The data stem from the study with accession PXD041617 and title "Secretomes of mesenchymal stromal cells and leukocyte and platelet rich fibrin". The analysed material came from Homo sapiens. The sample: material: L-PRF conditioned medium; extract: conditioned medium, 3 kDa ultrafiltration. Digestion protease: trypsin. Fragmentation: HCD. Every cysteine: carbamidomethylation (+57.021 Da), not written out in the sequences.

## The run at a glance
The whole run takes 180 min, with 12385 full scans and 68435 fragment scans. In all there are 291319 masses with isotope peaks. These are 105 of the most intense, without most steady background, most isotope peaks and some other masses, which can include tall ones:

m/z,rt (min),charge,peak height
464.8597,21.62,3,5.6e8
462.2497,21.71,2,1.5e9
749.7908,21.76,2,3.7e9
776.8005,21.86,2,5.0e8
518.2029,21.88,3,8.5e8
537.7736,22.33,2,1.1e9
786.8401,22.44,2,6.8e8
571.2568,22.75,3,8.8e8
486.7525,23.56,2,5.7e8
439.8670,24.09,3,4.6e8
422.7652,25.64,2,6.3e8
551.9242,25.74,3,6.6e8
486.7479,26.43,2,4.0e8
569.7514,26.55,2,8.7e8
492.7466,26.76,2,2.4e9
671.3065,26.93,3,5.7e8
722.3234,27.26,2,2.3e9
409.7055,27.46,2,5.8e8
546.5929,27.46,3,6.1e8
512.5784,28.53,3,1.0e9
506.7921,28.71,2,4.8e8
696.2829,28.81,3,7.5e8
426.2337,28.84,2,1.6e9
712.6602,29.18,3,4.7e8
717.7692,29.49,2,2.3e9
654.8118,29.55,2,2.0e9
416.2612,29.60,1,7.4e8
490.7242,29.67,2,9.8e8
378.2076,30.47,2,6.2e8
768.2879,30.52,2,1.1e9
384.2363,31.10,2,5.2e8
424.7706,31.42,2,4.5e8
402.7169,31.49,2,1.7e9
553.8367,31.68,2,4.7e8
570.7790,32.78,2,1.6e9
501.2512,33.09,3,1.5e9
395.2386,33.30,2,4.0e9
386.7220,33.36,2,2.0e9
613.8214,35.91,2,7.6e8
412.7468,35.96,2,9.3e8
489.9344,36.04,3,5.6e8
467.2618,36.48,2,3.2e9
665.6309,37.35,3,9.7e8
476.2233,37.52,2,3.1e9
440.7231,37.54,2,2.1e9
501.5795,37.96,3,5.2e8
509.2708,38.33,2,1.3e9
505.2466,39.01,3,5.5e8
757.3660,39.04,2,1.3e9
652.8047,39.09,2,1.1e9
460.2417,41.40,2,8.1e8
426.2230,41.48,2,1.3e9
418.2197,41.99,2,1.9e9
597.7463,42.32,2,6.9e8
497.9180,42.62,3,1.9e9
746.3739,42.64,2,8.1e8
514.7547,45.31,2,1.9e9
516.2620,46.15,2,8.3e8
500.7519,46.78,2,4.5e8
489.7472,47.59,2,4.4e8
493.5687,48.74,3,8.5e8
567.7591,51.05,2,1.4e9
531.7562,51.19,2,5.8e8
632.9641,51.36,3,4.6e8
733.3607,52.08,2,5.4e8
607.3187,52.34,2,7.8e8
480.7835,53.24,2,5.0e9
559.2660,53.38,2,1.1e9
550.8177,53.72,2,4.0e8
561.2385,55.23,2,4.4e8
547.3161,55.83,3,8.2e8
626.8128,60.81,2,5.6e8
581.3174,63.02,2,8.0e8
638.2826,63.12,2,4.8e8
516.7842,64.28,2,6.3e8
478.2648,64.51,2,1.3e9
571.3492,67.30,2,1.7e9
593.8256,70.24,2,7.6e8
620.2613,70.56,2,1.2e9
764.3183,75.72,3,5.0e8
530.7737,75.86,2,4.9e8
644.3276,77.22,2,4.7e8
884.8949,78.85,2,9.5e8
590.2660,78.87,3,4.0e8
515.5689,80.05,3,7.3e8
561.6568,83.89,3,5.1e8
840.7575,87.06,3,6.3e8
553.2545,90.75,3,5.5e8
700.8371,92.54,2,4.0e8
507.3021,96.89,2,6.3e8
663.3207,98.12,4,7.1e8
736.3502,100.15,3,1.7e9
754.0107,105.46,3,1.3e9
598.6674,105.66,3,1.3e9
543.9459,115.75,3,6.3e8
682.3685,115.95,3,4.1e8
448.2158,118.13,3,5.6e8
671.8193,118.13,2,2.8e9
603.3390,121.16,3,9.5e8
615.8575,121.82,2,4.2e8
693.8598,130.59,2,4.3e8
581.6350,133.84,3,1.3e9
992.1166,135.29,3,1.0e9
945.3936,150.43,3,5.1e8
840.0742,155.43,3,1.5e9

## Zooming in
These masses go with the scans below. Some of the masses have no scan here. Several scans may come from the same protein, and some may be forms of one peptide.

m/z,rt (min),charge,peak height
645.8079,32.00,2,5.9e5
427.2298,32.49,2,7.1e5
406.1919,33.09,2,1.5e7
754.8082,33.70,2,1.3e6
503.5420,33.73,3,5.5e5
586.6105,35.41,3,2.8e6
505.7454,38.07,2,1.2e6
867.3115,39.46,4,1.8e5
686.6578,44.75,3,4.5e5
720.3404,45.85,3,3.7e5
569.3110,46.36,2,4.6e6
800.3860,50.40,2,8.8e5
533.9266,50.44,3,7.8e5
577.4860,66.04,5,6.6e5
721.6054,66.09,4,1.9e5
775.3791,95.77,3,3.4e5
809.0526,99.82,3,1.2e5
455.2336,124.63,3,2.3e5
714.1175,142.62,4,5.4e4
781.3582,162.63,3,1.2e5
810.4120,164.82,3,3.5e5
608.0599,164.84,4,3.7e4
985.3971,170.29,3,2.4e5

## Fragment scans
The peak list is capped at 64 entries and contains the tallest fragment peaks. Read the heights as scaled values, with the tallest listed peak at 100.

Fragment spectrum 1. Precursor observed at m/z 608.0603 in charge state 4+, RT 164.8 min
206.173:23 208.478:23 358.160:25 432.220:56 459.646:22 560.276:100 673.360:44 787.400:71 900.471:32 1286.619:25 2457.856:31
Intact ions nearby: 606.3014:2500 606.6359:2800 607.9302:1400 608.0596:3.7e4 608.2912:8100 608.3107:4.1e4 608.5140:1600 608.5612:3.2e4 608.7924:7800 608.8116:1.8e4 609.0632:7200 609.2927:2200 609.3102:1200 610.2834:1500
Peak annotations:
| m/z | ion |
|---|---|
| 432.220 | y3 |
| 560.276 | y4 |
| 673.360 | y5 |
| 787.400 | b7 |
| 900.471 | b8 |
| 1286.619 | b11 |
| 358.160 | EID internal |
Ranking: {"VPYVAQEIQEEIDELLQEQR": 0.90}
From: Amyloid beta precursor like protein 2 (APLP2, Q06481)

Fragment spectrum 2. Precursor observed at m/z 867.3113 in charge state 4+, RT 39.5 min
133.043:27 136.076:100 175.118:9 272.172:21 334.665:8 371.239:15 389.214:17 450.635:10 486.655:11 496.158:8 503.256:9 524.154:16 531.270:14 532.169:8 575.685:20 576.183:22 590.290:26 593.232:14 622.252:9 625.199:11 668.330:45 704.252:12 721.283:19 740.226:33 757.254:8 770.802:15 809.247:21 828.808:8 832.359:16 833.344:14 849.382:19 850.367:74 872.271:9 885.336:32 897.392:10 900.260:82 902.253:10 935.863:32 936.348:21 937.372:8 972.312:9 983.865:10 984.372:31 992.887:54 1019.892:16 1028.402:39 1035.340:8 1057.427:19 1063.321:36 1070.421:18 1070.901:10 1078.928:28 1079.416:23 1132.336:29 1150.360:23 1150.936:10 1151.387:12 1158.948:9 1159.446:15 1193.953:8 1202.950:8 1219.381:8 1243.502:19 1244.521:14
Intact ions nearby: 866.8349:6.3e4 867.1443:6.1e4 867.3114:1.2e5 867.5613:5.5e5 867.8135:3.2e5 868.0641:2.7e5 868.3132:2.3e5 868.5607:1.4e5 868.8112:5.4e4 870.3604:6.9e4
Peak annotations:
| m/z | ion |
|---|---|
| 175.118 | y1 |
| 272.172 | y2 |
| 371.239 | y3 |
| 531.270 | y4 |
| 668.330 | y5 |
| 334.665 | y5^2 |
| 897.392 | y7 |
| 1057.427 | y8 |
| 1243.502 | y9 |
| 622.252 | y9^2 |
| 770.802 | y11^2 |
| 885.336 | y13^2 |
| 935.863 | y14^2 |
| 992.887 | y15^2 |
| 1028.402 | y16^2 |
| 1078.928 | y17^2 |
| 1158.948 | y18^2 |
| 524.154 | b4 |
| 625.199 | b5 |
| 740.226 | b6 |
| 900.260 | b7 |
| 450.635 | b7^2 |
| 1063.321 | b8 |
| 532.169 | b8^2 |
| 1150.360 | b9 |
| 575.685 | b9^2 |
| 983.865 | y15-H2O^2 |
| 984.372 | y15-NH3^2 |
| 1019.892 | y16-NH3^2 |
| 1070.421 | y17-NH3^2 |
| 1193.953 | y19-NH3^2 |
| 1132.336 | b9-H2O |
| 1035.340 | b17-NH3^2 |
| 133.043 | a1 |
| 496.158 | a4 |
| 576.183 | WCND internal |
| 136.076 | immonium Y |
| 1159.446 | y18^2 iso1 |
Ranking: {"CDQ[Ammonia-loss]HTDCYSCTANTNDCHWCNDHCVPR": 0.70}
From: Attractin (ATRN, O75882), if the peptide is right

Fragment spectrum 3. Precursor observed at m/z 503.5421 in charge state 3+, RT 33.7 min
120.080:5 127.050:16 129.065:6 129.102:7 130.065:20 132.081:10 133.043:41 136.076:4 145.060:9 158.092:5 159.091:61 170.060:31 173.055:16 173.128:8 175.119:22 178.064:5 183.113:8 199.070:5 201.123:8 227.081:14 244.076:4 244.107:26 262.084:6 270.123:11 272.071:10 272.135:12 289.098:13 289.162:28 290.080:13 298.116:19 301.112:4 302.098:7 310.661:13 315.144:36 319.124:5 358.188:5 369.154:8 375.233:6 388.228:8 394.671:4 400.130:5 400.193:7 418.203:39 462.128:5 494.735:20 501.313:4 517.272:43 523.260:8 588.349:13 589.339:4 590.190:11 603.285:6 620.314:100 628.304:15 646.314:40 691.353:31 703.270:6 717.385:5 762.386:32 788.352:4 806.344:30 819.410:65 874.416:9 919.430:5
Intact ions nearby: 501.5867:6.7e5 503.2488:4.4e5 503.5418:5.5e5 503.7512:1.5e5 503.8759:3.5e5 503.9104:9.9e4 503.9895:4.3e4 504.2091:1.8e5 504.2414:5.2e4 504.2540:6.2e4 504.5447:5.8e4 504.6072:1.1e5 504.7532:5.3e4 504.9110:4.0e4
Peak annotations:
| m/z | ion |
|---|---|
| 175.119 | y1 |
| 289.162 | y2 |
| 418.203 | y3 |
| 517.272 | y4 |
| 646.314 | y5 |
| 806.344 | y6 |
| 919.430 | y7 |
| 173.055 | b2 |
| 302.098 | b3 |
| 462.128 | b4 |
| 590.190 | b5 |
| 703.270 | b6 |
| 158.092 | y1-NH3 |
| 272.135 | y2-NH3 |
| 400.193 | y3-H2O |
| 628.304 | y5-H2O |
| 315.144 | y5-NH3^2 |
| 394.671 | y6-H2O^2 |
| 145.060 | a2 |
| 133.043 | immonium C(cam) |
Ranking: {"GDECQLCEVENR": 0.99}
From: Attractin (ATRN, O75882)

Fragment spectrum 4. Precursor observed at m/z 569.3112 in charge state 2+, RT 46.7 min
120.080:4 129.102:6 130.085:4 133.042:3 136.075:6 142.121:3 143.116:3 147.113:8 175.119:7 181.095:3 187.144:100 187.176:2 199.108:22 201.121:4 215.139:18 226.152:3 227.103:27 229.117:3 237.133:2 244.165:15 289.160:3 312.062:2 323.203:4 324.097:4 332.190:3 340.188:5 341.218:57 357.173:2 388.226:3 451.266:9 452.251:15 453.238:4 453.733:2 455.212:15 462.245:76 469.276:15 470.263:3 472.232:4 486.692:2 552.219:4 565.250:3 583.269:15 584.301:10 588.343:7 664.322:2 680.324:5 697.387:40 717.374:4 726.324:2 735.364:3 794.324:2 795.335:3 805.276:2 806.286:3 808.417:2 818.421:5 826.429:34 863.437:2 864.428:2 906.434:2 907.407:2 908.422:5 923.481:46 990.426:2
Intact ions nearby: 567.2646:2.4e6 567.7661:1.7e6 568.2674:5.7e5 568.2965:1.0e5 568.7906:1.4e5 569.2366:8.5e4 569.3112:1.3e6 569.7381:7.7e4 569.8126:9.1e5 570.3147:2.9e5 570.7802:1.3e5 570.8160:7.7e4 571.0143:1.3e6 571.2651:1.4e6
Peak annotations:
| m/z | ion |
|---|---|
| 147.113 | y1 |
| 244.165 | y2 |
| 341.218 | y3 |
| 469.276 | y4 |
| 584.301 | y5 |
| 697.387 | y6 |
| 826.429 | y7 |
| 923.481 | y8 |
| 462.245 | y8^2 |
| 215.139 | b2 |
| 129.102 | y1-H2O |
| 130.085 | y1-NH3 |
| 226.152 | y2-H2O |
| 451.266 | y4-H2O |
| 452.251 | y4-NH3 |
| 340.188 | y6-H2O^2 |
| 808.417 | y7-H2O |
| 453.238 | y8-H2O^2 |
| 453.733 | y8-NH3^2 |
| 187.144 | a2 |
| 199.108 | PE-CO internal |
| 201.121 | LD-CO internal |
| 227.103 | PE internal |
| 229.117 | LD internal |
| 455.212 | PELD internal |
| 583.269 | PELDQ internal |
| 680.324 | PELDQP internal |
Ranking: {"TIPELDQPPK": 0.99}
From: Platelet glycoprotein Ib alpha chain (GP1BA, P07359)

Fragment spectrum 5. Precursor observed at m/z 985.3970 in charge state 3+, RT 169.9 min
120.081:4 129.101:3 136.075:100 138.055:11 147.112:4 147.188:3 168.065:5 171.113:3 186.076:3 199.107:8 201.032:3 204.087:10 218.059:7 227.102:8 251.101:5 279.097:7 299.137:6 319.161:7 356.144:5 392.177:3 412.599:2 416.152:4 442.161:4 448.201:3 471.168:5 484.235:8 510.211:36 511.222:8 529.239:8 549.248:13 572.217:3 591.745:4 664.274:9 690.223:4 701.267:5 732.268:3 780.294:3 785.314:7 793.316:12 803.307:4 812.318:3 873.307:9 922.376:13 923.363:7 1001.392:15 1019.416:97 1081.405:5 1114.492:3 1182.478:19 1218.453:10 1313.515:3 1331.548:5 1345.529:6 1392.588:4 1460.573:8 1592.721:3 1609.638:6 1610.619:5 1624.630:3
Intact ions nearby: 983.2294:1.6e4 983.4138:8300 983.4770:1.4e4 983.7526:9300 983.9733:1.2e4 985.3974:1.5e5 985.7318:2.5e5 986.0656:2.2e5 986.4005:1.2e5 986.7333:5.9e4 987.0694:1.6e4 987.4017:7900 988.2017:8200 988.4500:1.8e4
Peak annotations:
| m/z | ion |
|---|---|
| 147.112 | y1 |
| 319.161 | y3 |
| 448.201 | y4 |
| 549.248 | y5 |
| 664.274 | y6 |
| 793.316 | y7 |
| 922.376 | y8 |
| 1019.416 | y9 |
| 510.211 | y9^2 |
| 1182.478 | y10 |
| 591.745 | y10^2 |
| 1345.529 | y11 |
| 1460.573 | y12 |
| 812.318 | y13^2 |
| 218.059 | b2 |
| 416.152 | b4 |
| 529.239 | b5 |
| 1218.453 | b12 |
| 1331.548 | b13 |
| 1609.638 | b15 |
| 129.101 | y1-H2O |
| 1001.392 | y9-H2O |
| 803.307 | y13-H2O^2 |
| 1313.515 | b13-H2O |
| 171.113 | LG internal |
| 199.107 | PT internal |
| 227.102 | PE internal |
| 251.101 | YD-CO internal |
| 279.097 | YD internal |
| 356.144 | PEE internal |
| 442.161 | YDY internal |
| 471.168 | PEED internal |
| 572.217 | PEEDT internal |
| 136.075 | immonium Y |
Ranking: {"GCPTLGDEGDTDLYDYYPEEDTEGDK": 0.99}
From: Platelet glycoprotein Ib alpha chain (GP1BA, P07359)

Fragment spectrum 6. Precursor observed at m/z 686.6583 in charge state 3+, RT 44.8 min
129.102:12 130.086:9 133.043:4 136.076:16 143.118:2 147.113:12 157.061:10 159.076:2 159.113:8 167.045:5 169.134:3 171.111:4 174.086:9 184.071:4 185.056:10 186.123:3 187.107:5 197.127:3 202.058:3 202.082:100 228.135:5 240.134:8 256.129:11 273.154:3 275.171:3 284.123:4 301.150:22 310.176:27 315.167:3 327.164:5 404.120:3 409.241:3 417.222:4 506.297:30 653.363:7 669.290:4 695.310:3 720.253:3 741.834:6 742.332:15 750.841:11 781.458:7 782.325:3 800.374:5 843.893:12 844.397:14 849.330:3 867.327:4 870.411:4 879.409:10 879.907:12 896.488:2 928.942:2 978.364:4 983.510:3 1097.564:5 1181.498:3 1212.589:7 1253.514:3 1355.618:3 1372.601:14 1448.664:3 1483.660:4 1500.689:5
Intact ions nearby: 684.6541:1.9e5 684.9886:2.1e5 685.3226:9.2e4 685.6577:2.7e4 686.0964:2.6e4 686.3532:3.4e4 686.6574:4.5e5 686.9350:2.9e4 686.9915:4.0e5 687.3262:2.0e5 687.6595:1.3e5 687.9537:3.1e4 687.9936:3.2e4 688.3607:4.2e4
Peak annotations:
| m/z | ion |
|---|---|
| 147.113 | y1 |
| 310.176 | y2 |
| 409.241 | y3 |
| 506.297 | y4 |
| 653.363 | y5 |
| 781.458 | y6 |
| 896.488 | y7 |
| 983.510 | y8 |
| 1097.564 | y9 |
| 1212.589 | y10 |
| 1372.601 | y11 |
| 1500.689 | y12 |
| 750.841 | y12^2 |
| 800.374 | y13^2 |
| 843.893 | y14^2 |
| 879.409 | y15^2 |
| 928.942 | y16^2 |
| 202.082 | b2 |
| 301.150 | b3 |
| 129.102 | y1-H2O |
| 130.086 | y1-NH3 |
| 1483.660 | y12-NH3 |
| 741.834 | y12-H2O^2 |
| 742.332 | y12-NH3^2 |
| 870.411 | y15-H2O^2 |
| 184.071 | b2-H2O |
| 185.056 | b2-NH3 |
| 284.123 | b3-NH3 |
| 174.086 | a2 |
| 273.154 | a3 |
| 143.118 | VA-CO internal |
| 159.076 | AS internal |
| 159.113 | SV-CO internal |
| 169.134 | PV-CO internal |
| 171.111 | VA internal |
| 187.107 | SV internal |
| 197.127 | PV internal |
| 228.135 | VQ internal |
| 315.167 | SVQ internal |
| 133.043 | immonium C(cam) |
| 136.076 | immonium Y |
| 844.397 | y14^2 iso1 |
| 879.907 | y15^2 iso1 |
Ranking: {"SNVASVQCDNSDKFPVYK": 0.99}
From: Platelet glycoprotein Ib alpha chain (GP1BA, P07359)

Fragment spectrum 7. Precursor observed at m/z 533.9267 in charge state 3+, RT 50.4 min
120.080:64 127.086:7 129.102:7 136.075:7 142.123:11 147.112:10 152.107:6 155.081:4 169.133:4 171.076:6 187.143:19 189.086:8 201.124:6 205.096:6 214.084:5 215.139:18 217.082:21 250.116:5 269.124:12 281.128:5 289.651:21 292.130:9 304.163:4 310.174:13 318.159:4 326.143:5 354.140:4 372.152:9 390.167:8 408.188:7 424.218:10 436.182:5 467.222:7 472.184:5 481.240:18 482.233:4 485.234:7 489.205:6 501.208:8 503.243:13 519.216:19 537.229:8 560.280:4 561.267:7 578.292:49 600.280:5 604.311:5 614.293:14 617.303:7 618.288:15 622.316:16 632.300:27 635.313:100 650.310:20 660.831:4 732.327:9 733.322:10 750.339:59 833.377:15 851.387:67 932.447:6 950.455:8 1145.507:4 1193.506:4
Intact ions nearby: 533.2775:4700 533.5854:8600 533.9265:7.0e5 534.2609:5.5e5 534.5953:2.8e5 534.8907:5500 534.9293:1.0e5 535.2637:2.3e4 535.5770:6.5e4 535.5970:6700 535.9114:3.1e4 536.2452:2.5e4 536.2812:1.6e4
Peak annotations:
| m/z | ion |
|---|---|
| 147.112 | y1 |
| 310.174 | y2 |
| 424.218 | y3 |
| 481.240 | y4 |
| 578.292 | y5 |
| 289.651 | y5^2 |
| 635.313 | y6 |
| 318.159 | y6^2 |
| 750.339 | y7 |
| 851.387 | y8 |
| 950.455 | y9 |
| 215.139 | b2 |
| 503.243 | b6 |
| 650.310 | b7 |
| 129.102 | y1-H2O |
| 561.267 | y5-NH3 |
| 618.288 | y6-NH3 |
| 732.327 | y7-H2O |
| 833.377 | y8-H2O |
| 932.447 | y9-H2O |
| 467.222 | y9-NH3^2 |
| 485.234 | b6-H2O |
| 632.300 | b7-H2O |
| 187.143 | a2 |
| 622.316 | a7 |
| 127.086 | GP-CO internal |
| 155.081 | GP internal |
| 189.086 | TD-CO internal |
| 201.124 | VT internal |
| 205.096 | GF internal |
| 217.082 | TD internal |
| 269.124 | PGN internal |
| 292.130 | SGF internal |
| 304.163 | GFV internal |
| 326.143 | GPGN internal |
| 120.080 | immonium F |
| 136.075 | immonium Y |
Ranking: {"LTGSSGFVTDGPGNYK": 0.99}
From: Attractin (ATRN, O75882)

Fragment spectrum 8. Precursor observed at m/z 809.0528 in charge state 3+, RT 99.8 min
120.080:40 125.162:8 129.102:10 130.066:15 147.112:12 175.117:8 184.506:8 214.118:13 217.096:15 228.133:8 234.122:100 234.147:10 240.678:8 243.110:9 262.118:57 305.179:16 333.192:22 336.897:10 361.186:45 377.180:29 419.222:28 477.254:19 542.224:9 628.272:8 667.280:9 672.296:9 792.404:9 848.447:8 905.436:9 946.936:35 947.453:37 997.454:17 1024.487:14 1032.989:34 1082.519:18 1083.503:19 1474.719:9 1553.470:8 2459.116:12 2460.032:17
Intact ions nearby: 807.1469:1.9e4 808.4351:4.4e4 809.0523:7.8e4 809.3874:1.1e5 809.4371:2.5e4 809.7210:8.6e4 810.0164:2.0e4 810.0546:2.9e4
Peak annotations:
| m/z | ion |
|---|---|
| 147.112 | y1 |
| 234.147 | y2 |
| 305.179 | y3 |
| 419.222 | y4 |
| 946.936 | y16^2 |
| 997.454 | y17^2 |
| 1032.989 | y18^2 |
| 1082.519 | y19^2 |
| 262.118 | b2 |
| 361.186 | b3 |
| 129.102 | y1-H2O |
| 792.404 | y7-H2O |
| 1024.487 | y18-NH3^2 |
| 234.122 | a2 |
| 333.192 | a3 |
| 228.133 | IN internal |
| 243.110 | QN internal |
| 120.080 | immonium F |
Ranking: {"NFVATPDEQNRDLDMFINASK": 0.90}
From: Attractin (ATRN, O75882)

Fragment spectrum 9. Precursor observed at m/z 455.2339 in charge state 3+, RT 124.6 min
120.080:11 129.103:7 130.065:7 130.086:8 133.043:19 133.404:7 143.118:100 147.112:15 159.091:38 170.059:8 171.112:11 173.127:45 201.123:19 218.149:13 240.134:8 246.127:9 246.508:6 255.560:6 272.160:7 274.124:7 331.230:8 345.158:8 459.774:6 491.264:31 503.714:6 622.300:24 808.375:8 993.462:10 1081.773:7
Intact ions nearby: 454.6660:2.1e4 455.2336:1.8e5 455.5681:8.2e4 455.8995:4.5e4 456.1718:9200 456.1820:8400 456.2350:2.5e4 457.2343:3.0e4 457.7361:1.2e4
Peak annotations:
| m/z | ion |
|---|---|
| 147.112 | y1 |
| 218.149 | y2 |
| 331.230 | y3 |
| 491.264 | y4 |
| 622.300 | y5 |
| 808.375 | y6 |
| 993.462 | y8 |
| 171.112 | b2 |
| 129.103 | y1-H2O |
| 130.086 | y1-NH3 |
| 201.123 | y2-NH3 |
| 240.134 | b3-H2O |
| 143.118 | a2 |
| 272.160 | SLA internal |
| 345.158 | CLA internal |
| 133.043 | immonium C(cam) |
| 159.091 | immonium W |
Ranking: {"GISLANWMCLAK": 0.99}
From: Lysozyme C (LYZ, P61626)

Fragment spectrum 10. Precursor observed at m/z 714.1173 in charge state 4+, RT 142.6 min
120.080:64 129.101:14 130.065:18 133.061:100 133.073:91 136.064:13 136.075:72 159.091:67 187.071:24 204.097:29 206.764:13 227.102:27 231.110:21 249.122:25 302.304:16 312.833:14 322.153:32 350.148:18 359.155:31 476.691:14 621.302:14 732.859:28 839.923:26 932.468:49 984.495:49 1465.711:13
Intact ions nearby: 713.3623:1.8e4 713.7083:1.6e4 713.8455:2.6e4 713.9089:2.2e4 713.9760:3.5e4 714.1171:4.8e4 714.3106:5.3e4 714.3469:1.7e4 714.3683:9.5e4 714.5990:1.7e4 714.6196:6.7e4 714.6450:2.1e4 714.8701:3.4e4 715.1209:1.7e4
Peak annotations: none
Ranking: none found

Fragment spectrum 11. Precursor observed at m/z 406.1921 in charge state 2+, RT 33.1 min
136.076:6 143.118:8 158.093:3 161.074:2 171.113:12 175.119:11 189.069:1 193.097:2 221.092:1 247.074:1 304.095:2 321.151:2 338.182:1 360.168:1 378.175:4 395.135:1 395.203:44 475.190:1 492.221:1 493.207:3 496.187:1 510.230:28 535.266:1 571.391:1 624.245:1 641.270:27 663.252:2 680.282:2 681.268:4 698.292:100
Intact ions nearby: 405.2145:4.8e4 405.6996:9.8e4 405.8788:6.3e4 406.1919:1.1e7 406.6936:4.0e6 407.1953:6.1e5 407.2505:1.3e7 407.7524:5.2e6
Peak annotations:
| m/z | ion |
|---|---|
| 175.119 | y1 |
| 338.182 | y2 |
| 395.203 | y3 |
| 510.230 | y4 |
| 641.270 | y5 |
| 698.292 | y6 |
| 171.113 | b2 |
| 158.093 | y1-NH3 |
| 321.151 | y2-NH3 |
| 378.175 | y3-NH3 |
| 492.221 | y4-H2O |
| 493.207 | y4-NH3 |
| 624.245 | y5-NH3 |
| 680.282 | y6-H2O |
| 681.268 | y6-NH3 |
| 143.118 | a2 |
| 161.074 | GM-CO internal |
| 189.069 | GM internal |
| 193.097 | GY-CO internal |
| 221.092 | GY internal |
| 247.074 | MD internal |
| 304.095 | GMD internal |
| 136.076 | immonium Y |
Ranking: {"LGMDGYR": 0.99}
From: Lysozyme C (LYZ, P61626)

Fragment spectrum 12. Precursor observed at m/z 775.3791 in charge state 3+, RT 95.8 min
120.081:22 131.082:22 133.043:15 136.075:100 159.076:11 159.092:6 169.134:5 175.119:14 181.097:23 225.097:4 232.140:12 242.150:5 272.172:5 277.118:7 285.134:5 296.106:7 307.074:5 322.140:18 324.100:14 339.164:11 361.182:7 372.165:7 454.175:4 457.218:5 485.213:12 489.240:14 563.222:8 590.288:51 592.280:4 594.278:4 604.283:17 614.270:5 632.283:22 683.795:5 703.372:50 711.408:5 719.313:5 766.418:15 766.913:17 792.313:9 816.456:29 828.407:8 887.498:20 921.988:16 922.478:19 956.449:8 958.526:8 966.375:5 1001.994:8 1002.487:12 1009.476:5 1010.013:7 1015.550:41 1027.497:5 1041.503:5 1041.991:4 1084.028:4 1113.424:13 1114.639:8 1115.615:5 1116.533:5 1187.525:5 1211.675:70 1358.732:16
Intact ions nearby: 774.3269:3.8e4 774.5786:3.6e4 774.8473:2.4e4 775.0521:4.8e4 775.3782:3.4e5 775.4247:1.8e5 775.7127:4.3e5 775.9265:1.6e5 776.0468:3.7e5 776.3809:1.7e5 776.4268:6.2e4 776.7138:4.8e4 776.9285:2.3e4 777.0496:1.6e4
Peak annotations:
| m/z | ion |
|---|---|
| 175.119 | y1 |
| 232.140 | y2 |
| 361.182 | y3 |
| 181.097 | y3^2 |
| 489.240 | y4 |
| 590.288 | y5 |
| 703.372 | y6 |
| 816.456 | y7 |
| 887.498 | y8 |
| 958.526 | y9 |
| 1015.550 | y10 |
| 1211.675 | y12 |
| 1358.732 | y13 |
| 921.988 | y17^2 |
| 1001.994 | y18^2 |
| 159.076 | b2 |
| 322.140 | b3 |
| 966.375 | b8 |
| 683.795 | b12^2 |
| 719.313 | b13^2 |
| 131.082 | a2 |
| 225.097 | SH internal |
| 285.134 | HF internal |
| 296.106 | YC-CO internal |
| 324.100 | YC internal |
| 372.165 | SHF internal |
| 485.213 | PYSH internal |
| 632.283 | PYSHF internal |
| 120.081 | immonium F |
| 133.043 | immonium C(cam) |
| 136.075 | immonium Y |
| 1002.487 | y18^2 iso1 |
Ranking: {"SAYCPYSHFPVGAALLTQEGR": 0.99}
From: Cytidine deaminase (CDA, P32320)

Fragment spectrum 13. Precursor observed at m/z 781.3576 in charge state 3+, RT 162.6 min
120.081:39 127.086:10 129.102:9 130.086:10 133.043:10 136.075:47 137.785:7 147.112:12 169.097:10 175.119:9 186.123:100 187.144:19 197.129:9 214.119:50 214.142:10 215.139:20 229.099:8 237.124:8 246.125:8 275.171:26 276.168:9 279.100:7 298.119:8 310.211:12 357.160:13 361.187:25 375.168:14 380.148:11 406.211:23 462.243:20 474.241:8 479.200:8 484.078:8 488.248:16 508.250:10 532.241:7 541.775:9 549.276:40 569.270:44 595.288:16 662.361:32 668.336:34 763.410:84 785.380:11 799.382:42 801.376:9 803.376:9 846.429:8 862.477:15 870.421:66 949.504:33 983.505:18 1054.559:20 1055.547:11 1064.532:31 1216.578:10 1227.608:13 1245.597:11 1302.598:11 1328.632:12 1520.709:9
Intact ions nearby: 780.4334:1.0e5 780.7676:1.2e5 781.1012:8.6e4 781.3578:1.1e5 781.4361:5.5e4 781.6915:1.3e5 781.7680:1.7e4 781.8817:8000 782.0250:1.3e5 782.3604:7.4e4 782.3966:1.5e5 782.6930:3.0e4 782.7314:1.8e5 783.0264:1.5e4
Peak annotations:
| m/z | ion |
|---|---|
| 147.112 | y1 |
| 275.171 | y3 |
| 406.211 | y4 |
| 569.270 | y5 |
| 668.336 | y6 |
| 799.382 | y7 |
| 870.421 | y8 |
| 983.505 | y9 |
| 214.119 | b2 |
| 361.187 | b3 |
| 508.250 | b4 |
| 595.288 | b5 |
| 129.102 | y1-H2O |
| 130.086 | y1-NH3 |
| 186.123 | a2 |
| 229.099 | PM internal |
| 120.081 | immonium F |
| 133.043 | immonium C(cam) |
| 136.075 | immonium Y |
Ranking: {"NVFFSPMSMSCALAMVYMGAK": 0.99}
From: Serpin B6 (SERPINB6, P35237)

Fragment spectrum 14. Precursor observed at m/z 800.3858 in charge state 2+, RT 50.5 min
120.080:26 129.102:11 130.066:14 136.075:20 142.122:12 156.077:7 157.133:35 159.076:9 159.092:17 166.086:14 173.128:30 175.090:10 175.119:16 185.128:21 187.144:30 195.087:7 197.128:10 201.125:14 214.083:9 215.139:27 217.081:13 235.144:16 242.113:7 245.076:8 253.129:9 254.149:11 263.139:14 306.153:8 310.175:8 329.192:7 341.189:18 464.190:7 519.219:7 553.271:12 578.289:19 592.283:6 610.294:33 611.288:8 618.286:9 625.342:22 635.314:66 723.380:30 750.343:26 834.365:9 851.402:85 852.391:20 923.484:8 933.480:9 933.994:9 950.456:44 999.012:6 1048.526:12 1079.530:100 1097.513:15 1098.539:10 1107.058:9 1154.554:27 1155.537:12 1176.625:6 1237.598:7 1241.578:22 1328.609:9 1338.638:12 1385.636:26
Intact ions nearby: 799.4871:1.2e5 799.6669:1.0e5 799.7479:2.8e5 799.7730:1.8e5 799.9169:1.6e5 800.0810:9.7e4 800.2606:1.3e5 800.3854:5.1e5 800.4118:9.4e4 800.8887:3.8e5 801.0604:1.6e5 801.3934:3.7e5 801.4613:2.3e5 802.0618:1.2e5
Same neutral mass as scan 7, in a different charge state and at about the same time. Shared peaks include that scan's b2, y2, y5, y6, y7, y8 and y9.
Peak annotations:
| m/z | ion |
|---|---|
| 310.175 | y2 |
| 578.289 | y5 |
| 635.314 | y6 |
| 750.343 | y7 |
| 851.402 | y8 |
| 950.456 | y9 |
| 1097.513 | y10 |
| 1154.554 | y11 |
| 1241.578 | y12 |
| 1328.609 | y13 |
| 1385.636 | y14 |
| 215.139 | b2 |
| 129.102 | y1-H2O |
| 618.286 | y6-NH3 |
| 834.365 | y8-NH3 |
| 1079.530 | y10-H2O |
| 197.128 | b2-H2O |
| 254.149 | b3-H2O |
| 187.144 | a2 |
| 159.076 | TG internal |
| 173.128 | VT-CO internal |
| 201.125 | VT internal |
| 217.081 | TD internal |
| 120.080 | immonium F |
| 136.075 | immonium Y |
Ranking: {"LTGSSGFVTDGPGNYK": 0.99}
From: Attractin (ATRN, O75882)
Probable co-eluting peptide: YVTSAPMPEPQAPGR (2+, m/z 800.89): y1 175.119, b2 263.139, y3 329.192, y6 625.342, y12 1237.598, y13 1338.638

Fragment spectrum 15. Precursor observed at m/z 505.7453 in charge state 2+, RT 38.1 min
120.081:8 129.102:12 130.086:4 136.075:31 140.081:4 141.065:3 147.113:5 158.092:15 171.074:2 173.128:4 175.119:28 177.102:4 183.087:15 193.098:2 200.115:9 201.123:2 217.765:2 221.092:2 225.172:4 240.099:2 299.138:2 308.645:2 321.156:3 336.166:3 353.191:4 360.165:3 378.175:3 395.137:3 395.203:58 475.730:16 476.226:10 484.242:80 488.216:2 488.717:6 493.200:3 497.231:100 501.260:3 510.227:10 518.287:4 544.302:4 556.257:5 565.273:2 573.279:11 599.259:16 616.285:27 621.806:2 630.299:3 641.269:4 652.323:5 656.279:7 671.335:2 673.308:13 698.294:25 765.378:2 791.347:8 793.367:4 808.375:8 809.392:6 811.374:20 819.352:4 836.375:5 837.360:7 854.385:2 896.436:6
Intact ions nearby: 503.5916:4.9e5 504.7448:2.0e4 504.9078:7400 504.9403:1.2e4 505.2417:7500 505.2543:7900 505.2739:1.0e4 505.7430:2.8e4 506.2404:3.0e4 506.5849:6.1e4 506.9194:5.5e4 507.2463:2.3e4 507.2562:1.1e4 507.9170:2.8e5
Relative to scan 11, the neutral mass is about 199.11 Da heavier. Recurring here: that scan's y1, y3, y4, y5 and y6.
Peak annotations:
| m/z | ion |
|---|---|
| 175.119 | y1 |
| 395.203 | y3 |
| 510.227 | y4 |
| 641.269 | y5 |
| 698.294 | y6 |
| 811.374 | y7 |
| 200.115 | b1 |
| 501.260 | b4 |
| 616.285 | b5 |
| 308.645 | b5^2 |
| 673.308 | b6 |
| 836.375 | b7 |
| 158.092 | y1-NH3 |
| 321.156 | y2-NH3 |
| 378.175 | y3-NH3 |
| 493.200 | y4-NH3 |
| 793.367 | y7-H2O |
| 353.191 | b3-NH3 |
| 599.259 | b5-NH3 |
| 656.279 | b6-NH3 |
| 819.352 | b7-NH3 |
| 808.375 | a7 |
| 497.231 | parent-NH3^2 |
| 193.098 | GY-CO internal |
| 221.092 | GY internal |
| 136.075 | immonium Y |
Ranking: {"[Carbamyl]-RLGMDGYR": 0.90}
From: Lysozyme C (LYZ, P61626)

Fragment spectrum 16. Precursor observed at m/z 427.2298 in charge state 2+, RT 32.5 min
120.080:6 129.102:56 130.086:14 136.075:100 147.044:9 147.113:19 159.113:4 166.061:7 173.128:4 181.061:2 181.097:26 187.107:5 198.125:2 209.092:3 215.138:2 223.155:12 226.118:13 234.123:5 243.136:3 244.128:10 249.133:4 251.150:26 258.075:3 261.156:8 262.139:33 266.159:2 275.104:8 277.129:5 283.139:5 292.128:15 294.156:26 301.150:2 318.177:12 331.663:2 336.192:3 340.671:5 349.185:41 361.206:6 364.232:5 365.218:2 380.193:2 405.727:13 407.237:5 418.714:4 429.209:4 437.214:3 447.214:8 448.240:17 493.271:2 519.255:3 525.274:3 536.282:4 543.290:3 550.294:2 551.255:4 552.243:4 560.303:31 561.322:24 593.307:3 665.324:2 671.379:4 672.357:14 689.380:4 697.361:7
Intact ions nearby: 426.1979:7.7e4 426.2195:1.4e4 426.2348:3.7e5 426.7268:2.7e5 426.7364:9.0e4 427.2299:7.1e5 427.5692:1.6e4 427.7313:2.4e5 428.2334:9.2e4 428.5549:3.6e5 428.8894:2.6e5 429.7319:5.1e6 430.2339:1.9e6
Peak annotations:
| m/z | ion |
|---|---|
| 147.113 | y1 |
| 261.156 | y2 |
| 318.177 | y3 |
| 560.303 | y5 |
| 697.361 | y6 |
| 349.185 | y6^2 |
| 294.156 | b2 |
| 407.237 | b3 |
| 536.282 | b4 |
| 593.307 | b5 |
| 130.086 | y1-NH3 |
| 244.128 | y2-NH3 |
| 301.150 | y3-NH3 |
| 429.209 | y4-H2O |
| 340.671 | y6-NH3^2 |
| 129.102 | a1 |
| 266.159 | a2 |
| 418.714 | parent-NH3^2 |
| 380.193 | HLE internal |
| 437.214 | HLEG internal |
Ranking: {"[Carbamyl]-LHLEGNK": 0.90}
From: Leucine-rich alpha-2-glycoprotein (LRG1, P02750)

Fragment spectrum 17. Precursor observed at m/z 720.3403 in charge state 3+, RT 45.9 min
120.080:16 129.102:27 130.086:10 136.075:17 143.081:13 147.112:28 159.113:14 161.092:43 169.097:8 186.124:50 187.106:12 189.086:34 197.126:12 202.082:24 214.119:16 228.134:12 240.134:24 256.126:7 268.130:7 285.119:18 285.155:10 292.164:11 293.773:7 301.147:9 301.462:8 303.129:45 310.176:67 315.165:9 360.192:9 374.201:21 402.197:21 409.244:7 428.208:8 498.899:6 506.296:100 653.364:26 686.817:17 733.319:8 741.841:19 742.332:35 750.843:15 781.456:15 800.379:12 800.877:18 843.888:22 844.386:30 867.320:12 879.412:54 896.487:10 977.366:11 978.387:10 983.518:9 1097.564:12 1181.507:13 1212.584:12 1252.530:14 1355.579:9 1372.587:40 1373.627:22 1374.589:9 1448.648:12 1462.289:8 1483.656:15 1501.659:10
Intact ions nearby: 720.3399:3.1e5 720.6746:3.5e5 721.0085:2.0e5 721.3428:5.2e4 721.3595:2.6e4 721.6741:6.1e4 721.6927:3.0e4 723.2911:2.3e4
Relative to scan 6, this peptide measures about 101.05 Da heavier. Shared peaks include scan 6's y7, y8, y9, y10, y12^2, y13^2, y14^2 and y15^2. Moved by the same mass: scan 6's b2 to 303.129 (b3 here), b3 to 402.197 (b4 here).
Peak annotations:
| m/z | ion |
|---|---|
| 147.112 | y1 |
| 310.176 | y2 |
| 409.244 | y3 |
| 506.296 | y4 |
| 653.364 | y5 |
| 781.456 | y6 |
| 896.487 | y7 |
| 983.518 | y8 |
| 1097.564 | y9 |
| 1212.584 | y10 |
| 686.817 | y11^2 |
| 750.843 | y12^2 |
| 800.379 | y13^2 |
| 843.888 | y14^2 |
| 879.412 | y15^2 |
| 189.086 | b2 |
| 303.129 | b3 |
| 402.197 | b4 |
| 129.102 | y1-H2O |
| 130.086 | y1-NH3 |
| 292.164 | y2-H2O |
| 1355.579 | y11-NH3 |
| 1483.656 | y12-NH3 |
| 741.841 | y12-H2O^2 |
| 742.332 | y12-NH3^2 |
| 285.119 | b3-H2O |
| 161.092 | a2 |
| 374.201 | a4 |
| 159.113 | SV-CO internal |
| 169.097 | SV-H2O internal |
| 186.124 | NV-CO internal |
| 187.106 | SV internal |
| 197.126 | PV internal |
| 202.082 | SN internal |
| 214.119 | NV internal |
| 228.134 | VQ internal |
| 285.155 | NVA internal |
| 301.147 | SNV internal |
| 315.165 | SVQ internal |
| 360.192 | PVY internal |
| 120.080 | immonium F |
| 136.075 | immonium Y |
| 800.877 | y13^2 iso1 |
| 844.386 | y14^2 iso1 |
Ranking: {"TSNVASVQCDNSDKFPVYK": 0.99}
From: Platelet glycoprotein Ib alpha chain (GP1BA, P07359)

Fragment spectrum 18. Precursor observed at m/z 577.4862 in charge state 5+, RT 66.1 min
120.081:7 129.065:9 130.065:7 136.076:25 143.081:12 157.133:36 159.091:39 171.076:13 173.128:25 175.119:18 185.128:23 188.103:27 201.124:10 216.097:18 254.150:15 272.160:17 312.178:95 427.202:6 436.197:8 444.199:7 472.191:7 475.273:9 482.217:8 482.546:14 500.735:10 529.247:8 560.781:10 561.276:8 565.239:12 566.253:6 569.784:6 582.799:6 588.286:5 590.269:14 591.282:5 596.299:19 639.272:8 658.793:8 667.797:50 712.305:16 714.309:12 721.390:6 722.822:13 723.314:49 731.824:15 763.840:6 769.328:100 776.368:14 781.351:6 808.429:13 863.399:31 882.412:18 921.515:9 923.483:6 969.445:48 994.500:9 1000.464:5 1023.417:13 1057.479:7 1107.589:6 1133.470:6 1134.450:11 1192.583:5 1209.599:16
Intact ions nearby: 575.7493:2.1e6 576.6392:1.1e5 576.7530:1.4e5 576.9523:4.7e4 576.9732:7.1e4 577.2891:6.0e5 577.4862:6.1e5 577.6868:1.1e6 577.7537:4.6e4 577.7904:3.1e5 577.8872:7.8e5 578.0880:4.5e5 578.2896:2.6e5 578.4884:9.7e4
Peak annotations:
| m/z | ion |
|---|---|
| 175.119 | y1 |
| 312.178 | y2 |
| 427.202 | y3 |
| 590.269 | y4 |
| 776.368 | y6 |
| 863.399 | y7 |
| 1000.464 | y8 |
| 500.735 | y8^2 |
| 1057.479 | y9 |
| 529.247 | y9^2 |
| 667.797 | y12^2 |
| 731.824 | y13^2 |
| 781.351 | y14^2 |
| 216.097 | b2 |
| 569.784 | b10^2 |
| 1209.599 | b11 |
| 658.793 | y12-H2O^2 |
| 722.822 | y13-H2O^2 |
| 723.314 | y13-NH3^2 |
| 560.781 | b10-H2O^2 |
| 561.276 | b10-NH3^2 |
| 1192.583 | b11-NH3 |
| 596.299 | b11-H2O^2 |
| 188.103 | a2 |
| 129.065 | GA internal |
| 157.133 | AL-CO internal |
| 173.128 | SI-CO internal |
| 185.128 | AL internal |
| 201.124 | SI internal |
| 136.076 | immonium Y |
| 159.091 | immonium W |
Ranking: {"NTWSILHTQGALVQGGYGHSSVYDHR": 0.99}
From: Attractin (ATRN, O75882)

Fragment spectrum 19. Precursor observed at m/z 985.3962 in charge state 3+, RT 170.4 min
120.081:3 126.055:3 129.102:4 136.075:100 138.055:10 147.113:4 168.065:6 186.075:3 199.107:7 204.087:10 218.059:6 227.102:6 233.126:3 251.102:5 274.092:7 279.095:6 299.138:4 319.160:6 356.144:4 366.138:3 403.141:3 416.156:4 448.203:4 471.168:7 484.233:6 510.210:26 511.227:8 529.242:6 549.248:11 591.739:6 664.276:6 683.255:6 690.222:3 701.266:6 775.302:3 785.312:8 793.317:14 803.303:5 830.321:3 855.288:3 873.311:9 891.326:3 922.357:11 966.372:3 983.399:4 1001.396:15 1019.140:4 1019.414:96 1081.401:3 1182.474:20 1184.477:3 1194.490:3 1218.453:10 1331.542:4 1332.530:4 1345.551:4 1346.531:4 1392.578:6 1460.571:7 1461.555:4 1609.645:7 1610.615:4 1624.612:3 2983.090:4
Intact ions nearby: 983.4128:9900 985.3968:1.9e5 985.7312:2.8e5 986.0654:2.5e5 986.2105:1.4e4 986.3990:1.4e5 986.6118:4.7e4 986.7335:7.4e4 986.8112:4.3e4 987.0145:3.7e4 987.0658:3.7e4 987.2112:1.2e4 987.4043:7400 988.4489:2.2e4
Same precursor as scan 5. The peaks in common include that scan's y7, y8, y9, y9^2, y10, y10^2, y11 and y12.
Peak annotations:
| m/z | ion |
|---|---|
| 147.113 | y1 |
| 319.160 | y3 |
| 448.203 | y4 |
| 549.248 | y5 |
| 664.276 | y6 |
| 793.317 | y7 |
| 922.357 | y8 |
| 1019.414 | y9 |
| 510.210 | y9^2 |
| 1182.474 | y10 |
| 591.739 | y10^2 |
| 1345.551 | y11 |
| 1460.571 | y12 |
| 218.059 | b2 |
| 416.156 | b4 |
| 529.242 | b5 |
| 1218.453 | b12 |
| 1331.542 | b13 |
| 129.102 | y1-H2O |
| 775.302 | y7-H2O |
| 1001.396 | y9-H2O |
| 803.303 | y13-H2O^2 |
| 511.227 | b5-H2O |
| 199.107 | PT internal |
| 227.102 | PE internal |
| 251.102 | YD-CO internal |
| 279.095 | YD internal |
| 356.144 | PEE internal |
| 403.141 | EGDT internal |
| 471.168 | PEED internal |
| 136.075 | immonium Y |
Ranking: {"GCPTLGDEGDTDLYDYYPEEDTEGDK": 0.99}
From: Platelet glycoprotein Ib alpha chain (GP1BA, P07359)

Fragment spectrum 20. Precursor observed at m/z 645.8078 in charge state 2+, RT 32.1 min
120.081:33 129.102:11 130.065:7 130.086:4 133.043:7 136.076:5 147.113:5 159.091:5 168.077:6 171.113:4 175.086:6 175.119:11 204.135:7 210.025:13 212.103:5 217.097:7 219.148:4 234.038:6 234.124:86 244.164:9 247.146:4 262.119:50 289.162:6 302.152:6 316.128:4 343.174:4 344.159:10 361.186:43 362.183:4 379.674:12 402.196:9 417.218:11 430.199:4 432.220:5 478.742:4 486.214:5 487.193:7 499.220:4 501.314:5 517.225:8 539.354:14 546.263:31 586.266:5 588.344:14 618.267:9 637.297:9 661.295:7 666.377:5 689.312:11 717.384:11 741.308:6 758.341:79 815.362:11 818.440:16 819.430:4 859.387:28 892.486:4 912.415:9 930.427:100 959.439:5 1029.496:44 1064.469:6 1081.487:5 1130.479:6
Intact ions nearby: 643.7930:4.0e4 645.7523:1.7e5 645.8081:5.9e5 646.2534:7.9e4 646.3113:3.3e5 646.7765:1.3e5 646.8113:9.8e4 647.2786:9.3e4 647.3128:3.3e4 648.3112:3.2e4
Compared with scan 8, this peptide measures about 1134.54 Da lighter. Shared peaks include that scan's b2 and b3. Shifted by that mass, divided by the ion's charge: scan 8's y16^2 to 379.674 (y6^2 here).
Peak annotations:
| m/z | ion |
|---|---|
| 175.119 | y1 |
| 289.162 | y2 |
| 417.218 | y3 |
| 546.263 | y4 |
| 661.295 | y5 |
| 758.341 | y6 |
| 379.674 | y6^2 |
| 859.387 | y7 |
| 430.199 | y7^2 |
| 930.427 | y8 |
| 1029.496 | y9 |
| 262.119 | b2 |
| 361.186 | b3 |
| 432.220 | b4 |
| 912.415 | y8-H2O |
| 343.174 | b3-H2O |
| 344.159 | b3-NH3 |
| 234.124 | a2 |
| 637.297 | parent-NH3^2 |
| 171.113 | VA internal |
| 219.148 | FV-CO internal |
| 247.146 | FV internal |
| 120.081 | immonium F |
Ranking: {"NFVATPDEQNR": 0.99}
From: Attractin (ATRN, O75882)

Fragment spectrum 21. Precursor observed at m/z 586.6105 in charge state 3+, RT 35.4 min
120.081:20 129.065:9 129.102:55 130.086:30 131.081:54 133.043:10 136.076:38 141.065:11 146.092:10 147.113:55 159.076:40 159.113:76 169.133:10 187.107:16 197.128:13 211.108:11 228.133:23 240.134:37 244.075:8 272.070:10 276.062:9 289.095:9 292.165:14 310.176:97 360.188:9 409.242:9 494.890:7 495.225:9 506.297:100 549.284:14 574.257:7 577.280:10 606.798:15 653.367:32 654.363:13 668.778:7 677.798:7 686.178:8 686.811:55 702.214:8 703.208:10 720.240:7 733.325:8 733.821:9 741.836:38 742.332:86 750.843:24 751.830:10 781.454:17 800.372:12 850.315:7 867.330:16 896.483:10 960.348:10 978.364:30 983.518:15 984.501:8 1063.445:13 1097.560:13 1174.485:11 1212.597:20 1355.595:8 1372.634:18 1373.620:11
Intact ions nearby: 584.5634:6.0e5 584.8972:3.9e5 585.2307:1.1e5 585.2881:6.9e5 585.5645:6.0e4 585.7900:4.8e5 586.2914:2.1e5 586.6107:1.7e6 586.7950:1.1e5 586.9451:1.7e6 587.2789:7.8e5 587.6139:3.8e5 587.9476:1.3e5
Against scan 6, the neutral mass is about 300.14 Da lighter. Recurring here: that scan's y5, y6, y7, y8, y9, y10, y12^2 and y13^2.
Peak annotations:
| m/z | ion |
|---|---|
| 147.113 | y1 |
| 310.176 | y2 |
| 409.242 | y3 |
| 506.297 | y4 |
| 653.367 | y5 |
| 781.454 | y6 |
| 896.483 | y7 |
| 983.518 | y8 |
| 1097.560 | y9 |
| 549.284 | y9^2 |
| 1212.597 | y10 |
| 606.798 | y10^2 |
| 686.811 | y11^2 |
| 750.843 | y12^2 |
| 800.372 | y13^2 |
| 159.076 | b2 |
| 129.102 | y1-H2O |
| 130.086 | y1-NH3 |
| 292.165 | y2-H2O |
| 1355.595 | y11-NH3 |
| 741.836 | y12-H2O^2 |
| 742.332 | y12-NH3^2 |
| 141.065 | b2-H2O |
| 240.134 | b3-H2O |
| 131.081 | a2 |
| 159.113 | SV-CO internal |
| 169.133 | PV-CO internal |
| 187.107 | SV internal |
| 197.128 | PV internal |
| 228.133 | VQ internal |
| 276.062 | CD internal |
| 289.095 | QC internal |
| 360.188 | PVY internal |
| 120.081 | immonium F |
| 133.043 | immonium C(cam) |
| 136.076 | immonium Y |
Ranking: {"ASVQCDNSDKFPVYK": 0.99}
From: Platelet glycoprotein Ib alpha chain (GP1BA, P07359)

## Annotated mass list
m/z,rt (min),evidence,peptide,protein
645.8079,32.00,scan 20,NFVATPDEQNR,ATRN
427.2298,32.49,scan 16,[Carbamyl]-LHLEGNK,LRG1
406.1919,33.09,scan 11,LGMDGYR,LYZ
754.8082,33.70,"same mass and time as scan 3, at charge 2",GDECQLCEVENR,ATRN
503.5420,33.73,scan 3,GDECQLCEVENR,ATRN
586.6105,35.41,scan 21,ASVQCDNSDKFPVYK,GP1BA
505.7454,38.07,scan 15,[Carbamyl]-RLGMDGYR,LYZ
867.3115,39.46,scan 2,CDQ[Ammonia-loss]HTDCYSCTANTNDCHWCNDHCVPR (uncertain),"ATRN, if the peptide is right"
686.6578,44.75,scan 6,SNVASVQCDNSDKFPVYK,GP1BA
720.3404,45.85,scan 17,TSNVASVQCDNSDKFPVYK,GP1BA
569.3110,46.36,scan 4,TIPELDQPPK,GP1BA
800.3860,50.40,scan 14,LTGSSGFVTDGPGNYK,ATRN
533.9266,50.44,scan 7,LTGSSGFVTDGPGNYK,ATRN
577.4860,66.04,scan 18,NTWSILHTQGALVQGGYGHSSVYDHR,ATRN
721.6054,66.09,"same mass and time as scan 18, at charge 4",NTWSILHTQGALVQGGYGHSSVYDHR,ATRN
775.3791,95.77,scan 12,SAYCPYSHFPVGAALLTQEGR,CDA
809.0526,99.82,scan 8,NFVATPDEQNRDLDMFINASK,ATRN
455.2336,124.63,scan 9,GISLANWMCLAK,LYZ
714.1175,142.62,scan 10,no label,-
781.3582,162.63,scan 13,NVFFSPMSMSCALAMVYMGAK,SERPINB6
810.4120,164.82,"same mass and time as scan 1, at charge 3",VPYVAQEIQEEIDELLQEQR,APLP2
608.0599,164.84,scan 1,VPYVAQEIQEEIDELLQEQR,APLP2
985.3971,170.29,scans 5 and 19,GCPTLGDEGDTDLYDYYPEEDTEGDK,GP1BA

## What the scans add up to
- Scans 3, 7, 8, 14, 18 and 20: 5 peptides of Attractin (ATRN, O75882). These scans cover residues 138-153, 485-510, 1134-1145 and 1181-1201 of its 1429 residues. Scan 2 may belong here too.
- Scans 4, 5, 6, 17, 19 and 21: 5 peptides of Platelet glycoprotein Ib alpha chain (GP1BA, P07359). These scans cover residues 256-274, 279-304 and 494-503 of its 652 residues.
- Scans 9, 11 and 15: 3 peptides of Lysozyme C (LYZ, P61626). These scans cover residues 32-51 of its 148 residues.